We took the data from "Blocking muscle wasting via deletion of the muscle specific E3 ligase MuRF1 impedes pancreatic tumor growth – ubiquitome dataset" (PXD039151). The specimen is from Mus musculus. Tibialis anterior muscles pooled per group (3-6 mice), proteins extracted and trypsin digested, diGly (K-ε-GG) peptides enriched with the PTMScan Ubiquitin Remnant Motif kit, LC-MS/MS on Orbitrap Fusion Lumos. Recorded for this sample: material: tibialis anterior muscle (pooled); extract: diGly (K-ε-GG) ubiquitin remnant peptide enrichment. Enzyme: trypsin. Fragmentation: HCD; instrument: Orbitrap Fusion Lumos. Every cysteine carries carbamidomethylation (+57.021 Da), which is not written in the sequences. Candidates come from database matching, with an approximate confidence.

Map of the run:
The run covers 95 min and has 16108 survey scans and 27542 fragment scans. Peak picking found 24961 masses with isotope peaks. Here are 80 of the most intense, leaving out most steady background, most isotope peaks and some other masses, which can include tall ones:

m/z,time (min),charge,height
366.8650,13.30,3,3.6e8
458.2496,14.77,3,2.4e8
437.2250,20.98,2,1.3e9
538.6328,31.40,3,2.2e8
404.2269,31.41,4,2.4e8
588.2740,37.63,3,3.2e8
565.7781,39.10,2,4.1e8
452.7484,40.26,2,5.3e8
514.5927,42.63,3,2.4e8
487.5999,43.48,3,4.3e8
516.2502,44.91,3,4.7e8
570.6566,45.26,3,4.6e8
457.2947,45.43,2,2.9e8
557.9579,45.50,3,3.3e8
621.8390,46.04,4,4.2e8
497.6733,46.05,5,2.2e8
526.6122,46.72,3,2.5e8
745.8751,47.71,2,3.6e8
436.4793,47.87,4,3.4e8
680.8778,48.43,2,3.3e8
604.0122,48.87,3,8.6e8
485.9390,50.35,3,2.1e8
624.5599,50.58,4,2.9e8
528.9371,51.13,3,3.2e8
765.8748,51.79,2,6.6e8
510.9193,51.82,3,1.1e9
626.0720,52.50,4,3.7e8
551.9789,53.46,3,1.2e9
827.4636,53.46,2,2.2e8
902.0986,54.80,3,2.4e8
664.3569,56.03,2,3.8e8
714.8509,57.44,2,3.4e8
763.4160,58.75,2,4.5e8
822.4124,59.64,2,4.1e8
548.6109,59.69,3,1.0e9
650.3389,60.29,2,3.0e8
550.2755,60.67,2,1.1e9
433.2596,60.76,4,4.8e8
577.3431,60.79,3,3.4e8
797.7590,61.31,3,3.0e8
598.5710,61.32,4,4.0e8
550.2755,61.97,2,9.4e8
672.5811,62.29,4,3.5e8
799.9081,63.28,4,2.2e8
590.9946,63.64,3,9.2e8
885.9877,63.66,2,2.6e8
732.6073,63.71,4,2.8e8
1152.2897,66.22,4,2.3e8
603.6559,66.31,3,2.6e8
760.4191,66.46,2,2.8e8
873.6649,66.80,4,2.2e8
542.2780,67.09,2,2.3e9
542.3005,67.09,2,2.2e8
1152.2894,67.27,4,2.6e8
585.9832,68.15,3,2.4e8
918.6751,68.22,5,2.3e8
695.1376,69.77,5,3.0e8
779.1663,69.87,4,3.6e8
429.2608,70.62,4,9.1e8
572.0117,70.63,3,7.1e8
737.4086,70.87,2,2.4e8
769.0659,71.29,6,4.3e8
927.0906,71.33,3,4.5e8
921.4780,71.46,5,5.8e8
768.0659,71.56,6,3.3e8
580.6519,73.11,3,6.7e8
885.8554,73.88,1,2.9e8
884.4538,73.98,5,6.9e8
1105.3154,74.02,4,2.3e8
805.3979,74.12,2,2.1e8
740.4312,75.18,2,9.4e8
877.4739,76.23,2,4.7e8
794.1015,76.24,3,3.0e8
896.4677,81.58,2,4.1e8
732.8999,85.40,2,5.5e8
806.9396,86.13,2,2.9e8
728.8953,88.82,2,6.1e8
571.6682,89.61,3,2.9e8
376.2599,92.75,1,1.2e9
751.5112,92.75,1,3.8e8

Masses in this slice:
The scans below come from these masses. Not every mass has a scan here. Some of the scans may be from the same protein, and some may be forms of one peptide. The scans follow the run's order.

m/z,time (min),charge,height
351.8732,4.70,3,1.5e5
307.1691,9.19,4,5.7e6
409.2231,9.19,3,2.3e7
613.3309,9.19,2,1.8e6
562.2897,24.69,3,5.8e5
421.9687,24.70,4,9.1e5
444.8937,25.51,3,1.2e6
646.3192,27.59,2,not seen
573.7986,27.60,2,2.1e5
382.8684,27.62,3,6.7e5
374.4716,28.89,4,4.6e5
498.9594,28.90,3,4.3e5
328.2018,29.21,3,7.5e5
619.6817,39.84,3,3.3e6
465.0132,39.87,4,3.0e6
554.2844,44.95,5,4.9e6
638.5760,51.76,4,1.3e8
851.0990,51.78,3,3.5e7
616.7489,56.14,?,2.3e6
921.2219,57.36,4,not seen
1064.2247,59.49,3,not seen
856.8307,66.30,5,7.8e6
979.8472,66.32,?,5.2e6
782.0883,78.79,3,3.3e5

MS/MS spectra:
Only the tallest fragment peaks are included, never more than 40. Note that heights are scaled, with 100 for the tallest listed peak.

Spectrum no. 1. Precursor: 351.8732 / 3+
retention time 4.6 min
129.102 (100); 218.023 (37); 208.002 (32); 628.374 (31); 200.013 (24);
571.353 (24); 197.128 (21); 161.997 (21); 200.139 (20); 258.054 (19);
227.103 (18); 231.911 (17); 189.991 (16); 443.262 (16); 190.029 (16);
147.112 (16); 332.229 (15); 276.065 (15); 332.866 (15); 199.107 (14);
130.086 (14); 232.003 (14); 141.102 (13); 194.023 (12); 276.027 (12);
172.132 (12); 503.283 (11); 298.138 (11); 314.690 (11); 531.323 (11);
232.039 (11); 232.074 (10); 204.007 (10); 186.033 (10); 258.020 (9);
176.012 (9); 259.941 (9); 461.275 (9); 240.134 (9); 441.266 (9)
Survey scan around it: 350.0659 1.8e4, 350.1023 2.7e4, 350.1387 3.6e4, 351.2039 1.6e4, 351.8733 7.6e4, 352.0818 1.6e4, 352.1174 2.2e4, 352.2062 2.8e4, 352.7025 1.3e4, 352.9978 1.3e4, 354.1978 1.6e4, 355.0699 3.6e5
Fragment assignments:
y1-H2O 129.10
y1-NH3 130.09
y1 147.11
a2 199.11
b2 227.10
PAA internal 240.13
b3 298.14
y5²⁺ 314.69
y3-NH3 443.26
y4 531.32
y5 628.37
Putative peptide: PEAKPAAK(gg)K, 99%

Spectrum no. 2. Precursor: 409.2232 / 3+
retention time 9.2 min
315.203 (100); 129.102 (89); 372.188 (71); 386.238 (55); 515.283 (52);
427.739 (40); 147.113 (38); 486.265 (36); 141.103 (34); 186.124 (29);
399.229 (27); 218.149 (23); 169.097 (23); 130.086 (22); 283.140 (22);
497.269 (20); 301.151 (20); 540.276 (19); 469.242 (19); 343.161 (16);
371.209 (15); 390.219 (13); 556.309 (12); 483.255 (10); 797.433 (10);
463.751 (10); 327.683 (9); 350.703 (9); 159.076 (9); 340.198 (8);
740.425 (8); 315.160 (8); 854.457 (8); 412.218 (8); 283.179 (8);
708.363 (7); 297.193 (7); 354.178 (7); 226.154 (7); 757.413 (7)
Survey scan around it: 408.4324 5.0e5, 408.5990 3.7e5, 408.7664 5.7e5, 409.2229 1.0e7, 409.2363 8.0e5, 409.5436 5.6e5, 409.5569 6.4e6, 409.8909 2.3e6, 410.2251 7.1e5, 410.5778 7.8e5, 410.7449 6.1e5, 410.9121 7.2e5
Fragment assignments:
y1-H2O 129.10
y1-NH3 130.09
y1 147.11
b2-NH3 169.10
b2 186.12
y2 218.15
b3-H2O 283.14
y3-H2O 297.19
b3 301.15
y3 315.20
PK(gg) internal 340.20
b4-H2O 354.18
b4 372.19
y4 386.24
KDAP internal 412.22
y7²⁺ 427.74
b5 469.24
y5-H2O 497.27
y5 515.28
b10²⁺ 540.28
PK(gg)EAPA internal 708.36
y6 757.41
y7 854.46
Putative peptide: GKDAPK(gg)EAPAK, 99%

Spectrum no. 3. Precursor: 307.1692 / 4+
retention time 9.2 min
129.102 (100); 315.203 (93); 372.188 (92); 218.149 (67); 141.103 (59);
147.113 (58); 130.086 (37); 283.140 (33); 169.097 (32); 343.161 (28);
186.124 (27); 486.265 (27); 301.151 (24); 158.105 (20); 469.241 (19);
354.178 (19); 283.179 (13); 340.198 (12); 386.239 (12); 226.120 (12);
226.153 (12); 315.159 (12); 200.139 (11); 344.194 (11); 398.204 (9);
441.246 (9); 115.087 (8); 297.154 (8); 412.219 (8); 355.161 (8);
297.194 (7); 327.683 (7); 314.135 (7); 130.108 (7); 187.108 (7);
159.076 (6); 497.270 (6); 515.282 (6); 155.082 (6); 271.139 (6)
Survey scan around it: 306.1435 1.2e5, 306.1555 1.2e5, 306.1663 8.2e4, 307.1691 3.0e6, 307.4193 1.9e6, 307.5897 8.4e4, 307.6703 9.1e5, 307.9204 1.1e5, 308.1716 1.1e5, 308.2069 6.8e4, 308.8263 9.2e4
The same neutral mass as scan 2, in a different charge state and at about the same time. The peaks in common include scan 2's b3, b4, b5, y1, y2, y3, y4 and y5.
Fragment assignments:
y1-H2O 129.10
y1-NH3 130.09
y1 147.11
y3²⁺ 158.11
b2-NH3 169.10
b2 186.12
y2-H2O 200.14
y2 218.15
b5-H2O²⁺ 226.12
b3-H2O 283.14
y3-H2O 297.19
b3 301.15
y3 315.20
PK(gg) internal 340.20
a4 344.19
b4-H2O 354.18
b4-NH3 355.16
b4 372.19
y4 386.24
KDAP internal 412.22
a5 441.25
b5 469.24
y5-H2O 497.27
y5 515.28
Putative peptide: GKDAPK(gg)EAPAK, 99%

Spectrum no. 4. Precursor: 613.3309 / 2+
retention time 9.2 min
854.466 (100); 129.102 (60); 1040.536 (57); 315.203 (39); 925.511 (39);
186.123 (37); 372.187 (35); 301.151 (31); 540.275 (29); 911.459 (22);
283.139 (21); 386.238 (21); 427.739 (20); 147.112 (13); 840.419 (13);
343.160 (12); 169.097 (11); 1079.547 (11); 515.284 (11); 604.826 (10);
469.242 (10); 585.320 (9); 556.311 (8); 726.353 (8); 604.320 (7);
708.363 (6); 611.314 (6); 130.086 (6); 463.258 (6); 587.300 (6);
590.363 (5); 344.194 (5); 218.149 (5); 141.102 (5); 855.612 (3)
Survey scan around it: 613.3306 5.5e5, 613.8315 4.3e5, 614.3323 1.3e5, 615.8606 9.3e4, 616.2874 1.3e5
Same neutral mass as scan 3, in a different charge state and at about the same time. The peaks in common include that scan's b3, b4, b5, y1, y2, y3, y4 and y5.
Fragment assignments:
y1-H2O 129.10
y1-NH3 130.09
y1 147.11
b2-NH3 169.10
b2 186.12
y2 218.15
b3-H2O 283.14
b3 301.15
y3 315.20
a4 344.19
b4 372.19
y4 386.24
y7²⁺ 427.74
y8²⁺ 463.26
b5 469.24
y5 515.28
b10²⁺ 540.28
parent-H2O²⁺ 604.32
parent-H2O²⁺ M+1 604.83
PK(gg)EAPA internal 708.36
b7 840.42
y7 854.47
b8 911.46
y8 925.51
y9 1040.54
b10 1079.55
Putative peptide: GKDAPK(gg)EAPAK, 99%

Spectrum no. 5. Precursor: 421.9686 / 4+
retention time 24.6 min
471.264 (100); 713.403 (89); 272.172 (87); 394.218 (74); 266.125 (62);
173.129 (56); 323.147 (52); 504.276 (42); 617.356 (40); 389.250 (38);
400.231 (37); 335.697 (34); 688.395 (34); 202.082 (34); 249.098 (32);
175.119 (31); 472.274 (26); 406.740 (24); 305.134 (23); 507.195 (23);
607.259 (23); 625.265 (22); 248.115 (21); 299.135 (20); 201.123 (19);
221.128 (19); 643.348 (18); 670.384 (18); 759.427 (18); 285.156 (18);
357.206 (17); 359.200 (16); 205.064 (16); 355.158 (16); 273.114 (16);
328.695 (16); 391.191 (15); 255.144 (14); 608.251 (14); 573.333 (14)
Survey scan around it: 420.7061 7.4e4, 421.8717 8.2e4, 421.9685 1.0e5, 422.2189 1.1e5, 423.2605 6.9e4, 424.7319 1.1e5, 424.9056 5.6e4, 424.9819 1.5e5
Fragment assignments:
TV-CO internal 173.13
y1 175.12
TV internal 201.12
SN internal 202.08
b2-H2O 248.12
b2-NH3 249.10
y2-NH3 255.14
b2 266.13
y2 272.17
b3-H2O 305.13
b3 323.15
y5²⁺ 357.21
y3 400.23
y6²⁺ 406.74
y4 471.26
b5-NH3 507.20
b6-H2O 607.26
b6 625.27
y5 713.40
Putative peptide: QHGSNTFTVK(gg)AQPR, 99%

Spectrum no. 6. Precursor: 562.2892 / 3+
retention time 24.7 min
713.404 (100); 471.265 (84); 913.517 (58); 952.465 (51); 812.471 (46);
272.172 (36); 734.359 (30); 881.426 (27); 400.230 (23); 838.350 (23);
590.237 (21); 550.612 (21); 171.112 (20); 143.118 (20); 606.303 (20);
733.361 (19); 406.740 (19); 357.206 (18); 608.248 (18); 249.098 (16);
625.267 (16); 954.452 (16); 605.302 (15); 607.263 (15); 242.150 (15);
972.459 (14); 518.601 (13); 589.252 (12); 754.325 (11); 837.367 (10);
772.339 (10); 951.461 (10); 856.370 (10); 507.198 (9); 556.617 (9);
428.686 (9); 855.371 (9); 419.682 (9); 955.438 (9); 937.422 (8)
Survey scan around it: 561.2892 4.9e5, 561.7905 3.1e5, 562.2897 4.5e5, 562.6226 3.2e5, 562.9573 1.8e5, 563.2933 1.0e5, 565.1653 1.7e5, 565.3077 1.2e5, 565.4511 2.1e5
Same neutral mass as scan 5, in a different charge state and at about the same time. The peaks in common include scan 5's b6, y2, y3, y4, y5, y5²⁺ and y6²⁺.
Fragment assignments:
b2-NH3 249.10
y2 272.17
y5²⁺ 357.21
y3 400.23
y6²⁺ 406.74
b8-NH3²⁺ 428.69
y4 471.27
b5-NH3 507.20
parent-NH3³⁺ 556.62
b6-H2O 607.26
b6-NH3 608.25
b6 625.27
y5 713.40
b7-H2O 754.33
b7 772.34
y6 812.47
b8-H2O 855.37
b8-H2O M+1 856.37
y7 913.52
b9-H2O 954.45
b9 972.46
Putative peptide: QHGSNTFTVK(gg)AQPR, 99%
Another precursor seems to contribute: AVAFQNSQTR/2 at m/z 561.29, with b2 171.11, b3 242.15, y5 605.30, y6 733.36, y8 951.46

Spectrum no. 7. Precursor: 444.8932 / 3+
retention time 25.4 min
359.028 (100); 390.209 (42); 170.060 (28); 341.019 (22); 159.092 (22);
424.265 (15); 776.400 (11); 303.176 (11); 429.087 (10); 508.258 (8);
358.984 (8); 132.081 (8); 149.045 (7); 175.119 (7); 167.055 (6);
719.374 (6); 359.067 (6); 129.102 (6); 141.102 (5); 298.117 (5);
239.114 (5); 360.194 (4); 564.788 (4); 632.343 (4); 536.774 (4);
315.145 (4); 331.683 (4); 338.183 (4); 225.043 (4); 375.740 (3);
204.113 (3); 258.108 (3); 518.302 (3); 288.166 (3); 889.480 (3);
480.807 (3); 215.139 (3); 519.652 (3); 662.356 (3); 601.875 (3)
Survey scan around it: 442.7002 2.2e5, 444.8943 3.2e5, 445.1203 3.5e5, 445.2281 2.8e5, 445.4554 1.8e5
Fragment assignments:
Imm-W 159.09
y1 175.12
b2-NH3 298.12
y3 303.18
b2 315.15
y6²⁺ 360.19
y4 390.21
y10-H2O²⁺ 564.79
y5 632.34
y6 719.37
y7 776.40
y8 889.48
Putative peptide: WQELGSK(gg)SGAR, 99%

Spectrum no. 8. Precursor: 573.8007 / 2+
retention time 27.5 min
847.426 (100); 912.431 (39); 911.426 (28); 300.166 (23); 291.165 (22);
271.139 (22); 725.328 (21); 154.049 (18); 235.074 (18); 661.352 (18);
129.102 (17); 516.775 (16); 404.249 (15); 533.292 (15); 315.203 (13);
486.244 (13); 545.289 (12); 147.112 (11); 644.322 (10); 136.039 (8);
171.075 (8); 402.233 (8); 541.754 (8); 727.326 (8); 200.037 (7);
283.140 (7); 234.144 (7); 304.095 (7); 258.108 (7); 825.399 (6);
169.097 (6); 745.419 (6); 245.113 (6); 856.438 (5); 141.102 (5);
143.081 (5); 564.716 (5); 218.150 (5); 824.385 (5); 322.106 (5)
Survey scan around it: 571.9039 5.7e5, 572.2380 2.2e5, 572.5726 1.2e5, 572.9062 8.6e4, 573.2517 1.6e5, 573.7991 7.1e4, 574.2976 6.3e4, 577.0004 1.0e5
Fragment assignments:
y1-H2O 129.10
y1 147.11
y2 234.14
QE internal 258.11
b2-NH3 283.14
y3 291.17
b2 300.17
y4 404.25
b3 486.24
y5 533.29
y8²⁺ 545.29
y6-NH3 644.32
y6 661.35
b5-H2O 725.33
y7 847.43
b6 856.44
Putative peptide: GK(gg)WQELGSK, 99%
Another precursor seems to contribute: SM(ox)SVYCSPAK/2 at m/z 573.25, with y2 218.15, b2 235.07, y3 315.20, b3 322.11, y4 402.23, y8 911.43

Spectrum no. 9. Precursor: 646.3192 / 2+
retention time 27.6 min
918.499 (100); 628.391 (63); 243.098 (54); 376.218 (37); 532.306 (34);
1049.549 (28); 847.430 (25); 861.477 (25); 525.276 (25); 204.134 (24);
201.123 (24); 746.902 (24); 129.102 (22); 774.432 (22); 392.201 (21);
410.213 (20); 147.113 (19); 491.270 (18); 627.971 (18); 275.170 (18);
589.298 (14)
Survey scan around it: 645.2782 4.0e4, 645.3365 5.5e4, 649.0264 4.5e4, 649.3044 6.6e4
Fragment assignments:
y1-H2O 129.10
y1 147.11
VT internal 201.12
y2 204.13
b2 243.10
y3 275.17
y4 376.22
y10²⁺ 525.28
y6 532.31
y7 774.43
y8 861.48
y9 918.50
y10 1049.55
Putative peptide: (ac)-AEMGSK(gg)GVTAGK, 99%

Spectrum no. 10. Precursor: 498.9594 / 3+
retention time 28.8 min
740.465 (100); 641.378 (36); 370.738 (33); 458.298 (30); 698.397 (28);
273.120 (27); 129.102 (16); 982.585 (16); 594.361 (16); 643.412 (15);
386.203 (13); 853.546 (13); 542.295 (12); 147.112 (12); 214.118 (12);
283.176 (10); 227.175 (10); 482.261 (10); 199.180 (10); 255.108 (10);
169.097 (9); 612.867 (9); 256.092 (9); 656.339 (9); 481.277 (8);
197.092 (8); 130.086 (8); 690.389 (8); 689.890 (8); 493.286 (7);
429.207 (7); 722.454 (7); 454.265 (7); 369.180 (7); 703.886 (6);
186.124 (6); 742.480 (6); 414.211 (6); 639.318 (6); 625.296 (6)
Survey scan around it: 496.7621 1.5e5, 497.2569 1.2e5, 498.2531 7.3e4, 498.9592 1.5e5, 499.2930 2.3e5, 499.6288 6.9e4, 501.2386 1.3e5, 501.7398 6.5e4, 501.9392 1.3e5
Fragment assignments:
y1-H2O 129.10
y1-NH3 130.09
y1 147.11
a2 186.12
b2-NH3 197.09
b2 214.12
PGK internal 283.18
y7²⁺ 370.74
NGK(gg) internal 414.21
GK(gg)E internal 429.21
y4 458.30
PGKPT internal 481.28
parent-NH3³⁺ 493.29
GK(gg)EL internal 542.30
PGKPTI internal 594.36
y10²⁺ 612.87
b5-NH3 625.30
y11²⁺ 641.38
y6 643.41
y12-NH3²⁺ 689.89
y12-NH3²⁺ M+1 690.39
y12²⁺ 698.40
y7-H2O 722.45
y7 740.47
y8 853.55
y9 982.59
Putative peptide: VNGK(gg)ELPGKPTIK, 99%

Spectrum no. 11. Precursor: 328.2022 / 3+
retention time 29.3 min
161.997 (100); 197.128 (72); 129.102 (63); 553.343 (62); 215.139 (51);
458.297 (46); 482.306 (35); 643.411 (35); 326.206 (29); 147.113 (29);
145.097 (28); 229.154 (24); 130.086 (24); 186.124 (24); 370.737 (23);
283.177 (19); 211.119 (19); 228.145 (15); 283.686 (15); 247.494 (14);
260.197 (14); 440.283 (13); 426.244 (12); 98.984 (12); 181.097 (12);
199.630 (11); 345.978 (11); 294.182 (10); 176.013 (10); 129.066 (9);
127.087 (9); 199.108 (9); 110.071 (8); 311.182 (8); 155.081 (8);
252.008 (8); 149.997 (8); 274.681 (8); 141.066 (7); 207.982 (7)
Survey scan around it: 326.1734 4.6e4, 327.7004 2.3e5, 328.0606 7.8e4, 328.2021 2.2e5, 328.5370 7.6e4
Compared with scan 10, this peptide measures about 512.27 Da lighter. Shared peaks include scan 10's y1, y4, y6 and y7²⁺.
Fragment assignments:
y1-H2O 129.10
y1-NH3 130.09
y1 147.11
a2 215.14
y7³⁺ 247.49
y2 260.20
PGK internal 283.18
y7²⁺ 370.74
y4-H2O 440.28
y4 458.30
y6 643.41
Putative peptide: ELPGKPTIK, 99%

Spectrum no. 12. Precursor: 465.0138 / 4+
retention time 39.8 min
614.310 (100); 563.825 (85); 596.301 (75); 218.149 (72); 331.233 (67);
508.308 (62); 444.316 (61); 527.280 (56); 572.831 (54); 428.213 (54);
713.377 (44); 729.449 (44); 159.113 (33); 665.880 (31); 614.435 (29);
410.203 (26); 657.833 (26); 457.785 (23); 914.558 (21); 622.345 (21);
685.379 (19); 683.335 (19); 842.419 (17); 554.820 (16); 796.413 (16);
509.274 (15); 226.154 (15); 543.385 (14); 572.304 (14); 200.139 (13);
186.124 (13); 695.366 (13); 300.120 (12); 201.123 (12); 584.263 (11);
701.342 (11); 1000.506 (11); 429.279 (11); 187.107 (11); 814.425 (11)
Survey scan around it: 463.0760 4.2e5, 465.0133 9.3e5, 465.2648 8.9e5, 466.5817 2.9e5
Fragment assignments:
SV-CO internal 159.11
GK internal 186.12
SV internal 187.11
y2-H2O 200.14
y2-NH3 201.12
y2 218.15
b2 226.15
PDS internal 300.12
y3 331.23
b4-H2O 410.20
b4 428.21
y8²⁺ 429.28
y4 444.32
y9²⁺ 457.79
y10²⁺ 508.31
b5-H2O 509.27
b5 527.28
y5 543.39
y11-H2O²⁺ 563.83
y11²⁺ 572.83
b6-H2O 596.30
b6 614.31
b13²⁺ 657.83
y13²⁺ 665.88
b7-H2O 695.37
b7 713.38
y7 729.45
a8 814.43
b8 842.42
y9 914.56
b10 1000.51
Putative peptide: KPDSVSVETGKDAVILAK, 99%

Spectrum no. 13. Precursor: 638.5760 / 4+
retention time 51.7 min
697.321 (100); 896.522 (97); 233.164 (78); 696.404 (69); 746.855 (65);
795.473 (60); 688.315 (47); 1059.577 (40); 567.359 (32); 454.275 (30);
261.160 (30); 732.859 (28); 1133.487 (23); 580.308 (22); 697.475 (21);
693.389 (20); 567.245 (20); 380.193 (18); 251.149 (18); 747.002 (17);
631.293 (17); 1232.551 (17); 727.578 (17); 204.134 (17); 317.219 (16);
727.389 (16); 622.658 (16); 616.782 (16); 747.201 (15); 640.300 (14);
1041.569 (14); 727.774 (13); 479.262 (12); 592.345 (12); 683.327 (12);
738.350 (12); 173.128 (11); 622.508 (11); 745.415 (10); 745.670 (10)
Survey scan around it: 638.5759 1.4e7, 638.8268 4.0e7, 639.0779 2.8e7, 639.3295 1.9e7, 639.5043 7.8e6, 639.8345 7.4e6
Fragment assignments:
y2 204.13
a2 233.16
LH internal 251.15
b2 261.16
y3 317.22
ELH internal 380.19
y4 454.28
VELH internal 479.26
y5 567.36
b11-H2O²⁺ 631.29
b11²⁺ 640.30
b12-H2O²⁺ 688.32
y6 696.40
b12²⁺ 697.32
b13-NH3²⁺ 738.35
b13²⁺ 746.86
y7 795.47
y8 896.52
y9-H2O 1041.57
y9 1059.58
Putative peptide: FIFKESHDSTSNVYTVELHIGK, 99%

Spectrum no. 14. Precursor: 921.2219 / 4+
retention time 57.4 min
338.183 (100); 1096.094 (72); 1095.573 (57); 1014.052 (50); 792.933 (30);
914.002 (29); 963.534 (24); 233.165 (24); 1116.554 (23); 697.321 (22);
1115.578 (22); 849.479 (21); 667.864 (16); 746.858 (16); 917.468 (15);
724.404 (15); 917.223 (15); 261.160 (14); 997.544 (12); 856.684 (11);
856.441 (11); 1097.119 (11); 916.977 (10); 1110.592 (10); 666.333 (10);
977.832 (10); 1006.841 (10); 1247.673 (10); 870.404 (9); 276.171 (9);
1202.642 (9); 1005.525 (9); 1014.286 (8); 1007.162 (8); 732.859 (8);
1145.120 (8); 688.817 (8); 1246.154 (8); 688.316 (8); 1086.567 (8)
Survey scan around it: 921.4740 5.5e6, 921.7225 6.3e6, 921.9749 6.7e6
Relative to scan 13, this peptide measures about 1130.58 Da heavier. The peaks in common include that scan's b2, b12²⁺ and b13²⁺.
Fragment assignments:
a2 233.17
b2 261.16
FK internal 276.17
y2 338.18
y5 666.33
y12²⁺ 667.86
b12-H2O²⁺ 688.32
b12-NH3²⁺ 688.82
b12²⁺ 697.32
y13²⁺ 724.40
b13²⁺ 746.86
y14²⁺ 792.93
y15²⁺ 849.48
b15-NH3²⁺ 870.40
y16²⁺ 914.00
parent-NH3⁴⁺ 916.98
parent-NH3⁴⁺ M+1 917.22
parent-NH3⁴⁺ M+2 917.47
y17²⁺ 963.53
y18²⁺ 1014.05
b30³⁺ 1115.58
y20²⁺ 1145.12
Putative peptide: FIFKESHDSTSNVYTVELHIGKVVLGDRGDYR, 90%

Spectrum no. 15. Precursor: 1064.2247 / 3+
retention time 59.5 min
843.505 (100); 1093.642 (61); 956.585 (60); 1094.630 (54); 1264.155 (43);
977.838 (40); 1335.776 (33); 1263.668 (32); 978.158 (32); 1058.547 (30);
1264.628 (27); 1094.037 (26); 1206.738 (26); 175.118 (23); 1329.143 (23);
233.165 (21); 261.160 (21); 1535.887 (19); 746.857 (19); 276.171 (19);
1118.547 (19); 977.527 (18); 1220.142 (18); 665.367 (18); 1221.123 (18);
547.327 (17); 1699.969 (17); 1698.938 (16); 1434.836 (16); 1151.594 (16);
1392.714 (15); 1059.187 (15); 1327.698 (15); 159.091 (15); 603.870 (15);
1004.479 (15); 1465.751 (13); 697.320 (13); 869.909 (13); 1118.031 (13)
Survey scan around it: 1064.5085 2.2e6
Relative to scan 14, this peptide measures about 491.21 Da lighter. Shared peaks include scan 14's b2, b12²⁺ and b13²⁺. Shifted by that mass, divided by the ion's charge: scan 14's y14²⁺ to 547.33 (y10²⁺ here), y15²⁺ to 603.87 (y11²⁺ here).
Fragment assignments:
y1 175.12
a2 233.17
b2 261.16
FK internal 276.17
y10²⁺ 547.33
y11²⁺ 603.87
b5 665.37
b12²⁺ 697.32
b13²⁺ 746.86
y8 843.51
b15-H2O²⁺ 869.91
y9 956.59
b8 1004.48
parent-NH3³⁺ 1058.55
y10 1093.64
b19²⁺ 1118.03
y21²⁺ 1151.59
y11 1206.74
y22²⁺ 1220.14
y23²⁺ 1263.67
y12 1335.78
y13 1434.84
y26²⁺ 1465.75
y14 1535.89
y15 1698.94
Putative peptide: FIFKESHDSTSNVYTVELHIGKVVLGDR, 99%

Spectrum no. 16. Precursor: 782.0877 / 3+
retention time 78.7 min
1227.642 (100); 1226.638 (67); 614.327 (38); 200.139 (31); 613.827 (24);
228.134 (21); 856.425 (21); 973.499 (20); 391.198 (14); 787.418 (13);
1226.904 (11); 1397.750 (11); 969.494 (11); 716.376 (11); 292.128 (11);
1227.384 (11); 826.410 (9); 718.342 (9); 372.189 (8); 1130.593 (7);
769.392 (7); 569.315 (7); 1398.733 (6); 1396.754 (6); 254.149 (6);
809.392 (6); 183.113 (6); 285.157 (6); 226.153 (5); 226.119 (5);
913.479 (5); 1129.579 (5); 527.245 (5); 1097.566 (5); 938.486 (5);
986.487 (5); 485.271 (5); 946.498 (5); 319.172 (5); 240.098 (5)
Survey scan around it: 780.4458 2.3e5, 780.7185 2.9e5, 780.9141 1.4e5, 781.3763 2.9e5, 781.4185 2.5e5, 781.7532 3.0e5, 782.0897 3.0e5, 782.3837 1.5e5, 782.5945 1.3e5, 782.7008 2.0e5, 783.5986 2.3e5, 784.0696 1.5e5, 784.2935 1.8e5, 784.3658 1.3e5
Fragment assignments: none made
Putative peptide: unknown
Several fragments fit a peptide of similar m/z: NLYQLSNLGIPGVWAFHIGSR/3 at m/z 781.42, with b2 228.13, y3 319.17, b3 391.20, y5 569.32, y7 787.42, b8 946.50, y8 973.50, y11 1226.64, y13 1396.75

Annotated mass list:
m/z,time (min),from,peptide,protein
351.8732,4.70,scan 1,PEAKPAAK(gg)K,Mybpc2
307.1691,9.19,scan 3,GKDAPK(gg)EAPAK,Mybpc2
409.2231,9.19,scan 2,GKDAPK(gg)EAPAK,Mybpc2
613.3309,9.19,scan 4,GKDAPK(gg)EAPAK,Mybpc2
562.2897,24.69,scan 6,QHGSNTFTVK(gg)AQPR,a variant or close relative of Bin1
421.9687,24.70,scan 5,QHGSNTFTVK(gg)AQPR,a variant or close relative of Bin1
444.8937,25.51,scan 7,WQELGSK(gg)SGAR,Mybpc2
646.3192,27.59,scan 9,(ac)-AEMGSK(gg)GVTAGK,Bin1
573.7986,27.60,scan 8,GK(gg)WQELGSK,Mybpc2
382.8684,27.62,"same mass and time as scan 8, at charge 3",GK(gg)WQELGSK,Mybpc2
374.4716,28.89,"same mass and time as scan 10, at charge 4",VNGK(gg)ELPGKPTIK,Mybpc2
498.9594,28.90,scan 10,VNGK(gg)ELPGKPTIK,Mybpc2
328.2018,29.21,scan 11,ELPGKPTIK,Mybpc2
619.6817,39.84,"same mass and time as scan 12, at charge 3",KPDSVSVETGKDAVILAK,Mybpc2
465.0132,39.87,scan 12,KPDSVSVETGKDAVILAK,Mybpc2
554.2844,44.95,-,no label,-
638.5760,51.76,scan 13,FIFKESHDSTSNVYTVELHIGK,Mybpc2
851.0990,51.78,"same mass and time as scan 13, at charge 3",FIFKESHDSTSNVYTVELHIGK,Mybpc2
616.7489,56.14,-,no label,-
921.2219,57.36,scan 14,FIFKESHDSTSNVYTVELHIGKVVLGDRGDYR,Mybpc2
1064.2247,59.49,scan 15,FIFKESHDSTSNVYTVELHIGKVVLGDR,Mybpc2
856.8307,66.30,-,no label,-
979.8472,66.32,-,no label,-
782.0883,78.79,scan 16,no label,-

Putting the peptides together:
- Scans 1, 2, 3, 4, 7, 8, 10, 11, 12, 13, 14 and 15: 10 peptides of Myosin-binding protein C, fast-type (Mybpc2, Q5XKE0). These scans cover residues 2-10, 14-24, 53-83 and 87-131 of its 1136 residues.
- Scans 5, 6 and 9: 2 peptides of Myc box-dependent-interacting protein 1 (Bin1, O08539) or of its close relatives.